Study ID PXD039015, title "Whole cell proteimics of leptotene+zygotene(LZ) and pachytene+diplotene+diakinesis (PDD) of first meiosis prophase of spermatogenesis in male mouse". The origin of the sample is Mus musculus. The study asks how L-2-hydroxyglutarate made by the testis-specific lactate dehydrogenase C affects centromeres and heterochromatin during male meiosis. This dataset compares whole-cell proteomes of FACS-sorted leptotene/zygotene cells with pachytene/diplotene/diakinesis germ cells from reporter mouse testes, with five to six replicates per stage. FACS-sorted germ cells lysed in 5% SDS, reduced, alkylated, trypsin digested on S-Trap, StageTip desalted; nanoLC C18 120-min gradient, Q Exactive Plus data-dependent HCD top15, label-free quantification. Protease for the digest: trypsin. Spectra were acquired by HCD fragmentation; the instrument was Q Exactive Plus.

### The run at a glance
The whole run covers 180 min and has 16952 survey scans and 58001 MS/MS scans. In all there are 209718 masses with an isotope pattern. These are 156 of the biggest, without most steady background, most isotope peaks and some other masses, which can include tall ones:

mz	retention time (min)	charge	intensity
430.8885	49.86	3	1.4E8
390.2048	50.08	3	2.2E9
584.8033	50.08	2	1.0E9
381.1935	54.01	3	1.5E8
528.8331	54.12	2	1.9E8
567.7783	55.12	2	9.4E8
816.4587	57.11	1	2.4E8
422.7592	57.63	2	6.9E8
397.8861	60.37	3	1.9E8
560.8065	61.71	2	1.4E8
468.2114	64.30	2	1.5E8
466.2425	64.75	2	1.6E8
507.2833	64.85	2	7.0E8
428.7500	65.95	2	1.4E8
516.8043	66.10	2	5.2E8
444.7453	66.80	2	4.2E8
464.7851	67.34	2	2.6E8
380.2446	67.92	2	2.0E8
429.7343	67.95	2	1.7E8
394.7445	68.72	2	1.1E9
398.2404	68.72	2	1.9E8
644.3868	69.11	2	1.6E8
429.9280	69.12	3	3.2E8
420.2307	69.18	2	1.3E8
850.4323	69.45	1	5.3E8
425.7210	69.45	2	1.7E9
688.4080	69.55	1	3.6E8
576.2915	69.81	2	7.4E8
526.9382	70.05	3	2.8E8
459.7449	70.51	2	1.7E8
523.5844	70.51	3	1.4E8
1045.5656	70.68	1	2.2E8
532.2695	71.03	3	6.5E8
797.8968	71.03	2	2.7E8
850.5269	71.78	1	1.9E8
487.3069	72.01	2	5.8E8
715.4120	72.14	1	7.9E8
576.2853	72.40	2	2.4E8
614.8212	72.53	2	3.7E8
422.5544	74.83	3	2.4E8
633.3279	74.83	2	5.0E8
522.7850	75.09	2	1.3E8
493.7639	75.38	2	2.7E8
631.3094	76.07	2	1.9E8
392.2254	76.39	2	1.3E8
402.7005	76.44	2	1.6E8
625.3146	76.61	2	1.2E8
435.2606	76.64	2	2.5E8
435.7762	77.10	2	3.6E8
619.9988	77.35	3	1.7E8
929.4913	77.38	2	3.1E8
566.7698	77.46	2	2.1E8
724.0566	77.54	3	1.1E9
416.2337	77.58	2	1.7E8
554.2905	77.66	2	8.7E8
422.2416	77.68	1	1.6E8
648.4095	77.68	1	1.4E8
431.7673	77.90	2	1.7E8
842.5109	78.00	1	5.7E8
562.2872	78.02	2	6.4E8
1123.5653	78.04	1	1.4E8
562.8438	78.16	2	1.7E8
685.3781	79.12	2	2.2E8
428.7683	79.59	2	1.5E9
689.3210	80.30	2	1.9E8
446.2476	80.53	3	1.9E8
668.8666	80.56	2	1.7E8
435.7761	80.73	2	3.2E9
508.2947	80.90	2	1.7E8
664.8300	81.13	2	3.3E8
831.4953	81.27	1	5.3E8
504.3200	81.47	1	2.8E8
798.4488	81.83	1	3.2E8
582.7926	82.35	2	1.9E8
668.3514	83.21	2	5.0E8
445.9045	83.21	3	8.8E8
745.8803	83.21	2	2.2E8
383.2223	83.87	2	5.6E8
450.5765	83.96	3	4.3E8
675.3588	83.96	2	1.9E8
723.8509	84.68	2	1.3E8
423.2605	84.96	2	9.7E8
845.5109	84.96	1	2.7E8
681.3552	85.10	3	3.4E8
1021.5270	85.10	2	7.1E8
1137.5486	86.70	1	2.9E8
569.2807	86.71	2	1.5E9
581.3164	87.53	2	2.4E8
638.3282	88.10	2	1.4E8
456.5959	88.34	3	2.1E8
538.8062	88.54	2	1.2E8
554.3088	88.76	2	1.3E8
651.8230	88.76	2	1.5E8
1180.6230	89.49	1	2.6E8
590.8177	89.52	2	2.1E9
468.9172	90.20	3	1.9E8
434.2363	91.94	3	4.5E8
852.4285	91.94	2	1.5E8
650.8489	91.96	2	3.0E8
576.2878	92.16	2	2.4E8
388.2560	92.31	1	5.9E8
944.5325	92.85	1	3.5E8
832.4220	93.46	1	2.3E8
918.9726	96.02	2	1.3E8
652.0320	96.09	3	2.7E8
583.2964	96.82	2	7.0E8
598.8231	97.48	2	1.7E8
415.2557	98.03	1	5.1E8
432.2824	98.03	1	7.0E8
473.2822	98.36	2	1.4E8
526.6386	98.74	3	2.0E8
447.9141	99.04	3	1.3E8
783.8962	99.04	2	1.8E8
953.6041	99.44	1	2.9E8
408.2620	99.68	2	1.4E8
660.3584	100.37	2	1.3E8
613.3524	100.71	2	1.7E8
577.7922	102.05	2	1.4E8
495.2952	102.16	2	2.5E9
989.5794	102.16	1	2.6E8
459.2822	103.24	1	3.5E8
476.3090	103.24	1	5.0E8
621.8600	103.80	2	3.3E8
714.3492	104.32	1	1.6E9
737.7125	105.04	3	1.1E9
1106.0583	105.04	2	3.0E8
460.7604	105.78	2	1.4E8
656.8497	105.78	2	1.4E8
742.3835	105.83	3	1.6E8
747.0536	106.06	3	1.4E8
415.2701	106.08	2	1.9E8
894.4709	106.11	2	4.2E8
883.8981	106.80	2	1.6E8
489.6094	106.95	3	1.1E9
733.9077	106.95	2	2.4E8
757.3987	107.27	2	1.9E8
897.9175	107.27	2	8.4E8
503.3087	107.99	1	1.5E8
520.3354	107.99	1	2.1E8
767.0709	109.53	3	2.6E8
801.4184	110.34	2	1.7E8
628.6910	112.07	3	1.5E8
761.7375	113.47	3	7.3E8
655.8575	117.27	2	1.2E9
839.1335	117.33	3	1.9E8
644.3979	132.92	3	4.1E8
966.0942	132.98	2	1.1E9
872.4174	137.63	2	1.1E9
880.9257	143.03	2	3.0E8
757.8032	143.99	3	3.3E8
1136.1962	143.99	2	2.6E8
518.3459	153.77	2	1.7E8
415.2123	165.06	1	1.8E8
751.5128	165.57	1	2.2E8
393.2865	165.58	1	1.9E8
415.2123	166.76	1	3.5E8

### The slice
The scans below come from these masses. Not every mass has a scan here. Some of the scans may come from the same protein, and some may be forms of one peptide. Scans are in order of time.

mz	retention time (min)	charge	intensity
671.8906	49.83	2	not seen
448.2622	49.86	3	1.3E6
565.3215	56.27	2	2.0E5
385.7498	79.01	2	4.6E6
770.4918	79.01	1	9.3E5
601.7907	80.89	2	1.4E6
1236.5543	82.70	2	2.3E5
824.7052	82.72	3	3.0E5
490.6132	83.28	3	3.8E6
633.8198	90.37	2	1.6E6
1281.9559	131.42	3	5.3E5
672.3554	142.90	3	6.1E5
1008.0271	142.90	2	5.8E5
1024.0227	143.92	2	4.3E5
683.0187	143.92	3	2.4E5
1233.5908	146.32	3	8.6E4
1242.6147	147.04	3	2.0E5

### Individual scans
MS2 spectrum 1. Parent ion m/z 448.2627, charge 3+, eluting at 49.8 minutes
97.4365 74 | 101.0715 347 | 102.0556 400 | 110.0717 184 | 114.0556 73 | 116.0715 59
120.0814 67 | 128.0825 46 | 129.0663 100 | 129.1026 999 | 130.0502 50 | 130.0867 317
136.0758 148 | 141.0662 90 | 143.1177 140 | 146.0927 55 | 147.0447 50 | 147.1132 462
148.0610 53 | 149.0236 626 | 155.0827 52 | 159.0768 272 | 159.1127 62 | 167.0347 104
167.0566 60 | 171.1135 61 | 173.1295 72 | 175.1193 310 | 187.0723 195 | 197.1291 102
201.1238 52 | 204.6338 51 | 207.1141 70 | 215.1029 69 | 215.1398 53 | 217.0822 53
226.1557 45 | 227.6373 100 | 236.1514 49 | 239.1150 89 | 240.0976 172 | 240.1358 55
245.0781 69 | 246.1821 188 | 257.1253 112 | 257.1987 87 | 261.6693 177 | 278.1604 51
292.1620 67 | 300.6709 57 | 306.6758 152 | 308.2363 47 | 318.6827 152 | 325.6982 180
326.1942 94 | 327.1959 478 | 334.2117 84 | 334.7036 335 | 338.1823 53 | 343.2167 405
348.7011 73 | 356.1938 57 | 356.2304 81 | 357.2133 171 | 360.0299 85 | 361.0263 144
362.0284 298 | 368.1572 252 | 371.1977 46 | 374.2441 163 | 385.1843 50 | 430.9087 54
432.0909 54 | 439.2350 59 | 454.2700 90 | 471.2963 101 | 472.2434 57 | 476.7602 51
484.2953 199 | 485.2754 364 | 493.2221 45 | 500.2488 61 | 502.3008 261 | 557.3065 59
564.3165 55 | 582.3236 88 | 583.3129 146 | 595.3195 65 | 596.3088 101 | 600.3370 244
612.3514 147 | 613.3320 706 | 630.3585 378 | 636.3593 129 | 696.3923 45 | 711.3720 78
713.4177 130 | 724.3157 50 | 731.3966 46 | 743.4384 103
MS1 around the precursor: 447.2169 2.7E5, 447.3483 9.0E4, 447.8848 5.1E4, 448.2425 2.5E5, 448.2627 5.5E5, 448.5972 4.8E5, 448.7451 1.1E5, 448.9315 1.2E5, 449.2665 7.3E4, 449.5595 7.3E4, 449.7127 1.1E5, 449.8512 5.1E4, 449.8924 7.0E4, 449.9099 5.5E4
Top hit: KKVDELQQQVK
Chance of being right: 99%
Peak labels:
  101.0715 imm Q
  102.0556 imm E
  129.1026 b2^2
  130.0867 y1-NH3
  147.1132 y1
  227.6373 b4-NH3^2
  236.1514 b4^2
  246.1821 y2
  257.1987 b2
  292.1620 b5-NH3^2
  300.6709 b5^2
  348.7011 b6-NH3^2
  356.1938 int(QQV)
  356.2304 y3-H2O
  357.2133 b6^2
  374.2441 y3
  385.1843 int(QQQ)
  454.2700 b4-NH3
  471.2963 b4
  472.2434 int(KVDE)
  476.7602 b8-NH3^2
  485.2754 b8^2
  502.3008 y4
  582.3236 b5-H2O
  583.3129 b5-NH3
  600.3370 b5
  613.3320 y5-NH3
  630.3585 y5
  696.3923 b6-NH3
  713.4177 b6
  743.4384 y6

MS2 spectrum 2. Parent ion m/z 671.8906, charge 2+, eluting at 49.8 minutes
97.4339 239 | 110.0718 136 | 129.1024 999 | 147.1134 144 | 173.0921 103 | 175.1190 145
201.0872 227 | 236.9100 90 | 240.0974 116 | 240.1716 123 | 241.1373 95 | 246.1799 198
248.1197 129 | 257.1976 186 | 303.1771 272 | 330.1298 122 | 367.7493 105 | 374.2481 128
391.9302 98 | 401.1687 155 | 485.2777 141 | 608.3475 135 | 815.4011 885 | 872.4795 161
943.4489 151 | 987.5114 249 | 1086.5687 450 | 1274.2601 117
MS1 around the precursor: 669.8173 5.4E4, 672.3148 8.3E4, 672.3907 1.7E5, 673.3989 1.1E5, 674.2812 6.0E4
Same neutral mass as scan 1, at another charge and at about the same time. The peaks in common include scan 1's b2, b8^2, y1 and y2.
Top hit: KKVDELQQQVK
Chance of being right: 99%
Peak labels:
  129.1024 y1-H2O
  147.1134 y1
  240.1716 b2-NH3
  246.1799 y2
  257.1976 b2
  485.2777 b8^2
  872.4795 y7
  987.5114 y8
  1086.5687 y9

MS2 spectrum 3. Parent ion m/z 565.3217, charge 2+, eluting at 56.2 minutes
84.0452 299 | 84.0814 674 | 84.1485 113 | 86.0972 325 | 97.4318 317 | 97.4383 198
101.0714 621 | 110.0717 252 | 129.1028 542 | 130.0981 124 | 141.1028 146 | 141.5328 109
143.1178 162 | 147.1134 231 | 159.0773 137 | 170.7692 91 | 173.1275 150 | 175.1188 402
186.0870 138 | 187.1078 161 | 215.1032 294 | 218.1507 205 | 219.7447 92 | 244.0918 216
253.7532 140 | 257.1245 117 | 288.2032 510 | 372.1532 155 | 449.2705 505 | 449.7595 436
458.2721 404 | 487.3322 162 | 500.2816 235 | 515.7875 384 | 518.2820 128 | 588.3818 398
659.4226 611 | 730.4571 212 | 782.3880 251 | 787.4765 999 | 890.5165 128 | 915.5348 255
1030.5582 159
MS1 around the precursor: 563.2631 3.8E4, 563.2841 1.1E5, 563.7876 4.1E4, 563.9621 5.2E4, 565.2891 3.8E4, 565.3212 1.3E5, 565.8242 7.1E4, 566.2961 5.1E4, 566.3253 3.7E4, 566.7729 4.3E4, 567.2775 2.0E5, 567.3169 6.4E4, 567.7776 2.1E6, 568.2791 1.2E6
Top hit: VDQGAATALRK
Chance of being right: 99%
Peak labels:
  84.0452 imm Q-NH3
  84.0814 imm K-NH3
  86.0972 imm L/I
  101.0714 imm Q
  129.1028 y1-H2O
  147.1134 y1
  186.0870 int(QG)
  187.1078 a2
  215.1032 b2
  244.0918 int(DQ)
  257.1245 int(QGA)
  372.1532 int(DQGA)
  449.2705 y9-H2O^2
  449.7595 y9-NH3^2
  458.2721 y9^2
  487.3322 y4
  515.7875 y10^2
  588.3818 y5
  659.4226 y6
  730.4571 y7
  787.4765 y8
  915.5348 y9
  1030.5582 y10

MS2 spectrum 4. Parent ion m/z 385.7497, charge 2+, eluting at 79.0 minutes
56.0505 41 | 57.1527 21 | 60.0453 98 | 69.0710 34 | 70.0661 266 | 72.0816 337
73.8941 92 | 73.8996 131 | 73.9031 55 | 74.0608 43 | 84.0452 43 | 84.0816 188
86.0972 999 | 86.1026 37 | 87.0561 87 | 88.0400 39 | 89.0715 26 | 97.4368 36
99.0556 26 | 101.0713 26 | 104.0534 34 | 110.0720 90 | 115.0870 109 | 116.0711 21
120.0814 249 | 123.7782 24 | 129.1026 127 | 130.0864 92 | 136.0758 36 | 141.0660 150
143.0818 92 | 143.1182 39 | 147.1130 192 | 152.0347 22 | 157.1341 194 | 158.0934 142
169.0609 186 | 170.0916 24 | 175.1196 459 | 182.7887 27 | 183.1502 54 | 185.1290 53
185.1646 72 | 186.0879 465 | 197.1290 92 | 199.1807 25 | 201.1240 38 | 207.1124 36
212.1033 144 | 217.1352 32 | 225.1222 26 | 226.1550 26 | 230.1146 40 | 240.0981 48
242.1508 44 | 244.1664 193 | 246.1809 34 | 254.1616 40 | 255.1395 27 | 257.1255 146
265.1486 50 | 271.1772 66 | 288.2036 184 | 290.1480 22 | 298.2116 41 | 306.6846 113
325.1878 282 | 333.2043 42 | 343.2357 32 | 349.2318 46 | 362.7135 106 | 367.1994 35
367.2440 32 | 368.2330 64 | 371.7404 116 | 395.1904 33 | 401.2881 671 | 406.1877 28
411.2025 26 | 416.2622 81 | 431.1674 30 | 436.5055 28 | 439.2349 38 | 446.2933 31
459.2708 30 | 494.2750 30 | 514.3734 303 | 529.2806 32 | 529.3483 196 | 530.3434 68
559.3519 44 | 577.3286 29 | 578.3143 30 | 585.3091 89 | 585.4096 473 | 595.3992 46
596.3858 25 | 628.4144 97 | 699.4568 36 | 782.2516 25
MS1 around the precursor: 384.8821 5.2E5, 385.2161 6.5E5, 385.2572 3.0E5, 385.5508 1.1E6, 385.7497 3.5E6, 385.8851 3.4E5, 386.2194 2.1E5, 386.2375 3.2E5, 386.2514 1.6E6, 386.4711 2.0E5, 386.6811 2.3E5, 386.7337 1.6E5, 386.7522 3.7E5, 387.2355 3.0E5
Top hit: ANALLIR
Chance of being right: 98%
Peak labels:
  86.0972 imm L/I
  87.0561 imm N
  157.1341 int(AL-CO)
  158.0934 a2
  169.0609 b2-NH3
  175.1196 y1
  185.1290 int(AL)
  186.0879 b2
  240.0981 b3-NH3
  257.1255 b3
  271.1772 y2-NH3
  288.2036 y2
  298.2116 int(ALL)
  401.2881 y3
  514.3734 y4
  585.4096 y5
  699.4568 y6

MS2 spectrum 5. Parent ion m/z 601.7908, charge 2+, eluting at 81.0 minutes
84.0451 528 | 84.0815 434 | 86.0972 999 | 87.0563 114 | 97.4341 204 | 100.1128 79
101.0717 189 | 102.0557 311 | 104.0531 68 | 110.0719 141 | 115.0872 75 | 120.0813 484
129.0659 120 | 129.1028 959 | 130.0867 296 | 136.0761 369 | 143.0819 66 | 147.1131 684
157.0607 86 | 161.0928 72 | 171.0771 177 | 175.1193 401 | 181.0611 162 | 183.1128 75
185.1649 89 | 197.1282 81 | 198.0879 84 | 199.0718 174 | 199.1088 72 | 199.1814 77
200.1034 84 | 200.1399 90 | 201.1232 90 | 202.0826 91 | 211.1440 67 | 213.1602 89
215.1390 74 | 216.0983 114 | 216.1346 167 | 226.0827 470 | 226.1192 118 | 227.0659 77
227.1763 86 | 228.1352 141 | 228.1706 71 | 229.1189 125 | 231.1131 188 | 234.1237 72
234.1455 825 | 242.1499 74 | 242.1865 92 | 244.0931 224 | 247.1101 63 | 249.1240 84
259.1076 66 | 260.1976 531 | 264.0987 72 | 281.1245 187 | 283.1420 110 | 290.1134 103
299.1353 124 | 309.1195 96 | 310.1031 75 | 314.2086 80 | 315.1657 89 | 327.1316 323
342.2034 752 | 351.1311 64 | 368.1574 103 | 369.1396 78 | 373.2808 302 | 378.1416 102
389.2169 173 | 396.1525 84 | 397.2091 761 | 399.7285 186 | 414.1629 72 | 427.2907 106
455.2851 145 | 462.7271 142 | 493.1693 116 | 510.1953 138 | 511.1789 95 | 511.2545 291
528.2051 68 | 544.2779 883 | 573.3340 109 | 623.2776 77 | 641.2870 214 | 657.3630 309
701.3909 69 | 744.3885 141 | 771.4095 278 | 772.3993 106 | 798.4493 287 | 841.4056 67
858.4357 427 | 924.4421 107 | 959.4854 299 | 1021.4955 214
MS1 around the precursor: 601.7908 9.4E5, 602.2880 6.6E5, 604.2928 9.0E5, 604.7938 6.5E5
Top hit: ENTSNIFYSK
Chance of being right: 99%
Peak labels:
  84.0451 imm E-H2O
  84.0815 imm K-NH3
  86.0972 imm L/I
  87.0563 imm N
  102.0557 a1
  120.0813 imm F
  129.1028 y1-H2O
  130.0867 y1-NH3
  136.0761 imm Y
  147.1131 y1
  200.1399 int(NI-CO)
  202.0826 int(SN)
  216.0983 a2
  216.1346 y2-H2O
  226.0827 b2-H2O
  227.0659 b2-NH3
  228.1352 int(NI)
  234.1455 y2
  244.0931 b2
  315.1657 int(SNI)
  327.1316 b3-H2O
  397.2091 y3
  414.1629 b4-H2O
  511.2545 int(IFYS)
  528.2051 b5-H2O
  544.2779 y4
  641.2870 b6-H2O
  657.3630 y5
  771.4095 y6
  841.4056 y7-NH3
  858.4357 y7
  959.4854 y8

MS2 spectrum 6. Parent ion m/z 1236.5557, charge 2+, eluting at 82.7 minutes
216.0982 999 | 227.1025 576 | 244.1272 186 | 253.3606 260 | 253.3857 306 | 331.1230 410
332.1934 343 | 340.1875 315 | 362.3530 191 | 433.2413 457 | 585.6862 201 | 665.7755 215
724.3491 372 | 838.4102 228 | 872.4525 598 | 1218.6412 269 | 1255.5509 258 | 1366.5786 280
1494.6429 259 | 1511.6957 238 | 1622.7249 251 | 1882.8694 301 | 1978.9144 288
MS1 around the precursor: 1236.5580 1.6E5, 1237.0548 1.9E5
Top hit: NTDYPELQQQNTDSNYQTGQK
Chance of being right: 90%
Peak labels:
  216.0982 b2
  227.1025 int(PE)
  331.1230 b3
  332.1934 y3
  340.1875 int(PEL)
  433.2413 y4
  724.3491 y6
  838.4102 y7
  1255.5509 y11
  1366.5786 y12-NH3
  1494.6429 y13-NH3
  1511.6957 y13
  1622.7249 y14-NH3
  1978.9144 y17

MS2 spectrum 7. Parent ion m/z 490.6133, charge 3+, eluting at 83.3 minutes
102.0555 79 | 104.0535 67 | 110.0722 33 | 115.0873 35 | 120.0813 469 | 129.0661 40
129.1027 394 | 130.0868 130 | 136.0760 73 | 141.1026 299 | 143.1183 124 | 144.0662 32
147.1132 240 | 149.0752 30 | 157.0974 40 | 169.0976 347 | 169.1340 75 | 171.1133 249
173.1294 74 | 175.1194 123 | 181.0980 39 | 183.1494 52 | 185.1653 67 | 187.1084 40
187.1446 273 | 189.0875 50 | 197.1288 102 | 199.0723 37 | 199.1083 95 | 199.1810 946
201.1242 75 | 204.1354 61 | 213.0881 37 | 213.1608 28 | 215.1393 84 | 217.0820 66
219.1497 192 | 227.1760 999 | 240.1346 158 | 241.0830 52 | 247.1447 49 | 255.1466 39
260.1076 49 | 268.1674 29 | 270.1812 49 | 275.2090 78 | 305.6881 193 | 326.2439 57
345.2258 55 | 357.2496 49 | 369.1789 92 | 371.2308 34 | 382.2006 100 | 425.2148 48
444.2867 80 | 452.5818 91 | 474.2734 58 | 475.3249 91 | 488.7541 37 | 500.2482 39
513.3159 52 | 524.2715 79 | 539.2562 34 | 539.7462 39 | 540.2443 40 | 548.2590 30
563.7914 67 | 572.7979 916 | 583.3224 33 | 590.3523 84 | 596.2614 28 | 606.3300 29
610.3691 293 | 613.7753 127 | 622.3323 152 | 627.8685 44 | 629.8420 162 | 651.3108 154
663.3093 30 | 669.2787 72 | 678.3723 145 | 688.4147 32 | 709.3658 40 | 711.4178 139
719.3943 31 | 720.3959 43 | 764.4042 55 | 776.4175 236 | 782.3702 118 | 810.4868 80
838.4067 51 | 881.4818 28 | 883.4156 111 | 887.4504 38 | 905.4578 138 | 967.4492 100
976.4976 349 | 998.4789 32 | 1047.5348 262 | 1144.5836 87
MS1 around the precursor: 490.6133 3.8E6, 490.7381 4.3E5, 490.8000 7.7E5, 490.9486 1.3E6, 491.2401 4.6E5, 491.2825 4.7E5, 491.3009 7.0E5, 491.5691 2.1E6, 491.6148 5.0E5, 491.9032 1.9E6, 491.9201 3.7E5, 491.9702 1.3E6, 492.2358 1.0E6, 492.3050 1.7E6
Top hit: LLVPAAEGEDSLKK
Chance of being right: 99%
Peak labels:
  102.0555 imm E
  129.1027 y1-H2O
  130.0868 y1-NH3
  141.1026 int(PA-CO)
  147.1132 y1
  169.0976 int(PA)
  169.1340 int(VP-CO)
  173.1294 int(SL-CO)
  185.1653 int(LV-CO)
  197.1288 int(VP)
  199.1810 a2
  201.1242 int(SL)
  213.1608 int(LV)
  227.1760 b2
  240.1346 int(PAA)
  268.1674 int(VPA)
  275.2090 y2
  326.2439 b3
  369.1789 int(PAAE)
  382.2006 y11^3
  475.3249 y4
  488.7541 y9^2
  524.2715 y10^2
  563.7914 y11-H2O^2
  572.7979 y11^2
  590.3523 y5
  622.3323 y12^2
  719.3943 y6
  776.4175 y7
  887.4504 y8-H2O
  905.4578 y8
  976.4976 y9
  1047.5348 y10
  1144.5836 y11

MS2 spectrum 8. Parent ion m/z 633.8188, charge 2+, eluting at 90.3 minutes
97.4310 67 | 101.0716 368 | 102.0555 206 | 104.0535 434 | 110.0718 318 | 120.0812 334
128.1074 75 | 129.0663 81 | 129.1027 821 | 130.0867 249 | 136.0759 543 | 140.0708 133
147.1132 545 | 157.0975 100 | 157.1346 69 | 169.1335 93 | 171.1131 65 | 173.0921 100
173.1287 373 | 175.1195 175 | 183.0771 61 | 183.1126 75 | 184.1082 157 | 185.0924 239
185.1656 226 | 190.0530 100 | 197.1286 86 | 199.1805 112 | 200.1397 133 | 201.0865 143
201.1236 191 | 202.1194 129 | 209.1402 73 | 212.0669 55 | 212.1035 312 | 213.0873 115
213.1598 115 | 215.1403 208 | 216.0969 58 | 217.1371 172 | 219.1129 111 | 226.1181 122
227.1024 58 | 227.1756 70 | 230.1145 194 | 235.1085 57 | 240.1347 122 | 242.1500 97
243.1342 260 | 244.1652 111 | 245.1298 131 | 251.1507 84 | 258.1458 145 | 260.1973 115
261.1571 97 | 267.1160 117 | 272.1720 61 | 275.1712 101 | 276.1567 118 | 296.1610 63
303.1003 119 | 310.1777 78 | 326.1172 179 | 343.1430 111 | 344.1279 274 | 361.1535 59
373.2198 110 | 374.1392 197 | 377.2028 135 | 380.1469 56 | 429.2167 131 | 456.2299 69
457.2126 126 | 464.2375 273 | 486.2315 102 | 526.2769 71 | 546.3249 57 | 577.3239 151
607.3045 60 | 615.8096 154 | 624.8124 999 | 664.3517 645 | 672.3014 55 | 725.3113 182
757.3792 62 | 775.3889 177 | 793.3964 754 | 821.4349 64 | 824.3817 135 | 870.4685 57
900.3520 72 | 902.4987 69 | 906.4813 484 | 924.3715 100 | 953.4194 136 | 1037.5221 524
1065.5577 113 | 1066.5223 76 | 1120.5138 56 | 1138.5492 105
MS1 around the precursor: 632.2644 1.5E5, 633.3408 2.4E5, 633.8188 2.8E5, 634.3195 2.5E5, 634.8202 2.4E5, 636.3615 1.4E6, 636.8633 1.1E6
Top hit: QTMLESLSTEK
Chance of being right: 99%
Peak labels:
  101.0716 a1
  102.0555 imm E
  104.0535 imm M
  129.1027 y1-H2O
  130.0867 y1-NH3
  147.1132 y1
  173.1287 int(SL-CO)
  183.1126 int(SL-H2O)
  201.1236 int(SL)
  202.1194 a2
  212.1035 b2-H2O
  213.0873 b2-NH3
  215.1403 int(LE-CO)
  230.1145 b2
  243.1342 int(LE)
  258.1458 y2-H2O
  276.1567 y2
  343.1430 b3-H2O
  344.1279 b3-NH3
  361.1535 b3
  377.2028 y3
  456.2299 b4-H2O
  457.2126 b4-NH3
  464.2375 y4
  577.3239 y5
  624.8124 precursor-H2O^2
  664.3517 y6
  672.3014 b6-H2O
  775.3889 y7-H2O
  793.3964 y7
  906.4813 y8
  1037.5221 y9
  1120.5138 b10

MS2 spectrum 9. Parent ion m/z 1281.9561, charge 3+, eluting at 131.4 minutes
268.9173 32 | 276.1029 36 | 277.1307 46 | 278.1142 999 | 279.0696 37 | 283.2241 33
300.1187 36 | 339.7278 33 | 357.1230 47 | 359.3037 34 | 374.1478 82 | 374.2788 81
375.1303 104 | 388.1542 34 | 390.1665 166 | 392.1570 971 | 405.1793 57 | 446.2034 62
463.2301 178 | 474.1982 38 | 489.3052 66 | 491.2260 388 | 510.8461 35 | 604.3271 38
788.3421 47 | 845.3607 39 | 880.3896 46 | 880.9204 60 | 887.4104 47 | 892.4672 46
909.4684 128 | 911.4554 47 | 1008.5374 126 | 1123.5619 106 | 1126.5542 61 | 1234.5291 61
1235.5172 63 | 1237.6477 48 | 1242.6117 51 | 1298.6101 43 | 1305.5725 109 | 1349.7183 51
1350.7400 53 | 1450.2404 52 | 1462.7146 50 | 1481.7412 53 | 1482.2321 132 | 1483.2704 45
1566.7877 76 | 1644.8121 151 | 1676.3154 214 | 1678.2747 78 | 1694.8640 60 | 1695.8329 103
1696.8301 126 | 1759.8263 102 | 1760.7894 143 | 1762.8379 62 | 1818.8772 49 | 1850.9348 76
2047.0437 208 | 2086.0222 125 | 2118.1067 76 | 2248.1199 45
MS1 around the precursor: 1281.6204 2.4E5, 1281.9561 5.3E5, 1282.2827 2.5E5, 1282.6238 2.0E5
Top hit: NYNVPYEPDSVVM[Oxidation]AEAPVGVETDLIDVGFTDDVKK with an M+2 precursor
Chance of being right: 90%
Peak labels:
  278.1142 b2
  300.1187 int(PDS)
  374.1478 b3-H2O
  374.2788 y3
  375.1303 b3-NH3
  390.1665 int(PYE)
  392.1570 b3
  463.2301 a4
  474.1982 b4-NH3
  489.3052 y4
  491.2260 b4
  604.3271 y5
  880.3896 b7
  909.4684 y8
  1008.5374 y9
  1123.5619 y10
  1349.7183 y12
  1481.7412 y28^2
  1482.2321 y28^2 M+1
  1676.3154 y31^2
  1694.8640 y15
  1850.9348 y17
  2047.0437 y19
  2118.1067 y20

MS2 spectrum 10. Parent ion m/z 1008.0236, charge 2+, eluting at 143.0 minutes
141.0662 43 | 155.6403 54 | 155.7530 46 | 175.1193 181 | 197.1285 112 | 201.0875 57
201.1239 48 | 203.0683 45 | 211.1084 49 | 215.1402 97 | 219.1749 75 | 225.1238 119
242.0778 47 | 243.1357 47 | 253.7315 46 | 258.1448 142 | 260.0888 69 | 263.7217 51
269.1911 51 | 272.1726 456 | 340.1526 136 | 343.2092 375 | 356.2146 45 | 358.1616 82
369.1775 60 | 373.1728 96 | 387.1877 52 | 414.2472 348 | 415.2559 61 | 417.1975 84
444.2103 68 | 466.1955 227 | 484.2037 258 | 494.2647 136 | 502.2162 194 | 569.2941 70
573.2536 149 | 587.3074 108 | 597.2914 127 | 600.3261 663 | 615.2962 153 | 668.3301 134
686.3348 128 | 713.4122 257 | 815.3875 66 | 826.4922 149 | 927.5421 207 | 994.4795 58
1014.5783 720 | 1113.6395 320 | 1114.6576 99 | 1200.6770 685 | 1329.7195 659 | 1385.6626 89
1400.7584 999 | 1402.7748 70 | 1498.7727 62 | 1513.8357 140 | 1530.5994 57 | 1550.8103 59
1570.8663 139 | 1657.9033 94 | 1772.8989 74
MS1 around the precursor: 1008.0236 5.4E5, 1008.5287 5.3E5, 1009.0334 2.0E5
Top hit: ELDSGLAESVSTLIWAAPR
Chance of being right: 90%
Peak labels:
  175.1193 y1
  201.0875 int(AE)
  203.0683 int(DS)
  215.1402 a2
  225.1238 b2-H2O
  242.0778 int(DSG-H2O)
  243.1357 b2
  258.1448 int(SGL)
  260.0888 int(DSG)
  272.1726 y2
  340.1526 b3-H2O
  343.2092 y3
  358.1616 b3
  373.1728 int(LDSG)
  387.1877 int(AESV)
  414.2472 y4
  415.2559 int(STLI)
  484.2037 b5-H2O
  502.2162 b5
  587.3074 a6
  597.2914 b6-H2O
  600.3261 y5
  615.2962 b6
  668.3301 b7-H2O
  686.3348 b7
  713.4122 y6
  815.3875 b8
  826.4922 y7
  927.5421 y8
  1014.5783 y9
  1113.6395 y10
  1200.6770 y11
  1329.7195 y12
  1400.7584 y13
  1513.8357 y14
  1570.8663 y15
  1657.9033 y16

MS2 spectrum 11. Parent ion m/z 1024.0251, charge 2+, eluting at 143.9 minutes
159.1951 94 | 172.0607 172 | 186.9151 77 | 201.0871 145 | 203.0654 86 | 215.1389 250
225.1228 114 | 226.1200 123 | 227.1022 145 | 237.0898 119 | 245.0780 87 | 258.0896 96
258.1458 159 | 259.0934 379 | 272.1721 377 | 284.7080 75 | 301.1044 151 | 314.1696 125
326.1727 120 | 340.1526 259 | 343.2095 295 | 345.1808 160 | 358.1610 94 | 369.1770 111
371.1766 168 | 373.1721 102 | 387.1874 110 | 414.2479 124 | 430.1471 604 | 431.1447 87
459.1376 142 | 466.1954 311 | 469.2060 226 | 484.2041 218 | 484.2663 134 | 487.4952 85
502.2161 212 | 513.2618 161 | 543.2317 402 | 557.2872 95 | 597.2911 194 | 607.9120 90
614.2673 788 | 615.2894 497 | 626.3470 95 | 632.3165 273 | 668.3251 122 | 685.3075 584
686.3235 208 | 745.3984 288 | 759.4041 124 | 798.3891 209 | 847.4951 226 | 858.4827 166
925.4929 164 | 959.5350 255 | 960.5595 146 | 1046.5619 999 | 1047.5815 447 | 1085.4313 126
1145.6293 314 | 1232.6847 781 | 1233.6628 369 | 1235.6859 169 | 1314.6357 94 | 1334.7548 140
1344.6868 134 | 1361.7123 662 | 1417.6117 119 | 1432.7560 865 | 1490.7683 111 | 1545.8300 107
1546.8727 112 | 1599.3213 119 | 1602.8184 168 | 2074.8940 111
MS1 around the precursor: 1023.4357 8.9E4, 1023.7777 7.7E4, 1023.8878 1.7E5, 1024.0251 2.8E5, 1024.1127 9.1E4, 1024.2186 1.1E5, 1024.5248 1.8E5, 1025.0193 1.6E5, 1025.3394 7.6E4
Compared with scan 10, the neutral mass is about 32.00 Da heavier. Recurring here: that scan's b3, b5, b6, y2, y3 and y4. Moved by the same mass: that scan's y5 to 632.3165, y6 to 745.3984, y7 to 858.4827, y8 to 959.5350, y9 to 1046.5619.
Top hit: ELDSGLAESVSTLIW[Dioxidation]AAPR
Chance of being right: 90%
Peak labels:
  201.0871 int(AE)
  203.0654 int(DS)
  215.1389 a2
  225.1228 b2-H2O
  258.1458 int(SGL)
  272.1721 y2
  314.1696 int(LAE)
  340.1526 b3-H2O
  343.2095 y3
  358.1610 b3
  373.1721 int(LDSG)
  387.1874 int(AESV)
  414.2479 y4
  484.2041 b5-H2O
  502.2161 b5
  597.2911 b6-H2O
  615.2894 b6
  632.3165 y5
  668.3251 b7-H2O
  745.3984 y6
  858.4827 y7
  959.5350 y8
  1046.5619 y9
  1145.6293 y10
  1232.6847 y11
  1344.6868 y12-NH3
  1361.7123 y12
  1432.7560 y13
  1545.8300 y14

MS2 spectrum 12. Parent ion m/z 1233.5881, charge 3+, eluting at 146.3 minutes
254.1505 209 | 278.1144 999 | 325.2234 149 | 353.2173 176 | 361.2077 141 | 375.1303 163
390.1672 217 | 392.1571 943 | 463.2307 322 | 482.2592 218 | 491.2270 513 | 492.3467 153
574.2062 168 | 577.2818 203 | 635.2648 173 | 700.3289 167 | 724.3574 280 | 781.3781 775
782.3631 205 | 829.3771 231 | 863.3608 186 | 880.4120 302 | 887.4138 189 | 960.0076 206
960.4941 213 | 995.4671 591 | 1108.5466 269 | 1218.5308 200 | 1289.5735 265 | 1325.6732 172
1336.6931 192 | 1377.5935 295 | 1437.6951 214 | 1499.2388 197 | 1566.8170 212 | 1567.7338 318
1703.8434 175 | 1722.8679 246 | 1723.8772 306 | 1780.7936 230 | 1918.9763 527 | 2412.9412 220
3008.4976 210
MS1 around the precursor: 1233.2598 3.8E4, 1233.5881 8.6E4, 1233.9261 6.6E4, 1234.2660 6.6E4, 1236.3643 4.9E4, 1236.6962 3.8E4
Top hit: NYNVPYEPDSVVMAEAPVGVETDLIDVGFTDDVK with an M+1 precursor
Chance of being right: 90%
Peak labels:
  254.1505 int(PVG)
  278.1144 b2
  353.2173 int(PVGV)
  361.2077 y3
  375.1303 b3-NH3
  390.1672 int(PYE)
  392.1571 b3
  463.2307 a4
  482.2592 int(PVGVE)
  491.2270 b4
  577.2818 y5
  724.3574 y6
  781.3781 y7
  863.3608 b7-NH3
  995.4671 y9
  1108.5466 y10
  1437.6951 y13
  1722.8679 y16
  1723.8772 y16 M+1
  1918.9763 y18

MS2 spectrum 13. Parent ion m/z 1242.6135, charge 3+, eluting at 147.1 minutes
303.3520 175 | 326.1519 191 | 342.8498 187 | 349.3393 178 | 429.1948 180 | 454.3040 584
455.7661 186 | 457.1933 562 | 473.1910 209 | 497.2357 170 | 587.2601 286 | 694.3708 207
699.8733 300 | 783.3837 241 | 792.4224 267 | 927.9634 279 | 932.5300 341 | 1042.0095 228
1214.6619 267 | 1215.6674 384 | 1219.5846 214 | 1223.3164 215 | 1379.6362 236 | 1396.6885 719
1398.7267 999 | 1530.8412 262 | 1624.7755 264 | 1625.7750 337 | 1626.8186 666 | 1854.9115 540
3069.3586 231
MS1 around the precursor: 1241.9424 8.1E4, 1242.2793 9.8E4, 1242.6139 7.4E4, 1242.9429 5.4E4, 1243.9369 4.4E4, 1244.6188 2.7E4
Top hit: GGGGGFTAPVGGPDGIVPM[Oxidation]PMPMPMPSPNAPFAYPLPK with an M+3 precursor
Chance of being right: 55%
Also possible: GGGGGFTAPVGGPDGIVPMPM[Oxidation]PMPMPSPNAPFAYPLPK with an M+3 precursor 5%; something unlisted 40%
The doubt is over which residue is modified.
Peak labels for the first candidate:
  326.1519 int(PMP)
  454.3040 y4
  457.1933 int(PMPM)
  473.1910 int(PM[Oxidation]PM)
  587.2601 b8-H2O
  699.8733 y13^2
  783.3837 b10-H2O
  927.9634 y17^2
  932.5300 y8
  1042.0095 y19^2
  1214.6619 y11
  1215.6674 y11 M+1
  1396.6885 b17
  1398.7267 y13
  1626.8186 y15
  1854.9115 y17

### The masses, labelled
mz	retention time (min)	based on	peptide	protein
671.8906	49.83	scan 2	KKVDELQQQVK	Golga5
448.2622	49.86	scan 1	KKVDELQQQVK	Golga5
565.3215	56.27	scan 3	VDQGAATALRK	Golga5
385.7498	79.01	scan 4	ANALLIR	Gna11 (or a close relative)
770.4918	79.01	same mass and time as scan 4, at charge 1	ANALLIR	Gna11 (or a close relative)
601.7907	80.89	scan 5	ENTSNIFYSK	Golga5
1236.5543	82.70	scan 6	NTDYPELQQQNTDSNYQTGQK	Golga5
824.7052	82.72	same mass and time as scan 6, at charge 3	NTDYPELQQQNTDSNYQTGQK	Golga5
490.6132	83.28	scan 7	LLVPAAEGEDSLKK	Qki
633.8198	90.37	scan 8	QTMLESLSTEK	Golga5
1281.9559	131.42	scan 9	NYNVPYEPDSVVM[Oxidation]AEAPVGVETDLIDVGFTDDVKK with an M+2 precursor	Ist1
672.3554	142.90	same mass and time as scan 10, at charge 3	ELDSGLAESVSTLIWAAPR	Ist1
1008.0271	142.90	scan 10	ELDSGLAESVSTLIWAAPR	Ist1
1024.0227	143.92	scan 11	ELDSGLAESVSTLIW[Dioxidation]AAPR	Ist1
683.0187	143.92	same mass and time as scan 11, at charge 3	ELDSGLAESVSTLIW[Dioxidation]AAPR	Ist1
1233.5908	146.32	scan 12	NYNVPYEPDSVVMAEAPVGVETDLIDVGFTDDVK with an M+1 precursor	Ist1
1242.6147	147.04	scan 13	GGGGGFTAPVGGPDGIVPM[Oxidation]PMPMPMPSPNAPFAYPLPK with an M+3 precursor (uncertain)	Ist1, if the peptide is right

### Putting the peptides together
- Scans 1, 2, 3, 5, 6 and 8: 5 peptides of Golgin subfamily A member 5 (Golga5, Q9QYE6). These scans cover residues 18-59, 403-413 and 600-610 of its 729 residues.
- Scans 9, 10, 11 and 12: 3 peptides of IST1 homolog (Ist1, Q9CX00). These scans cover residues 91-109 and 172-206 of its 362 residues. Scan 13 may belong here too.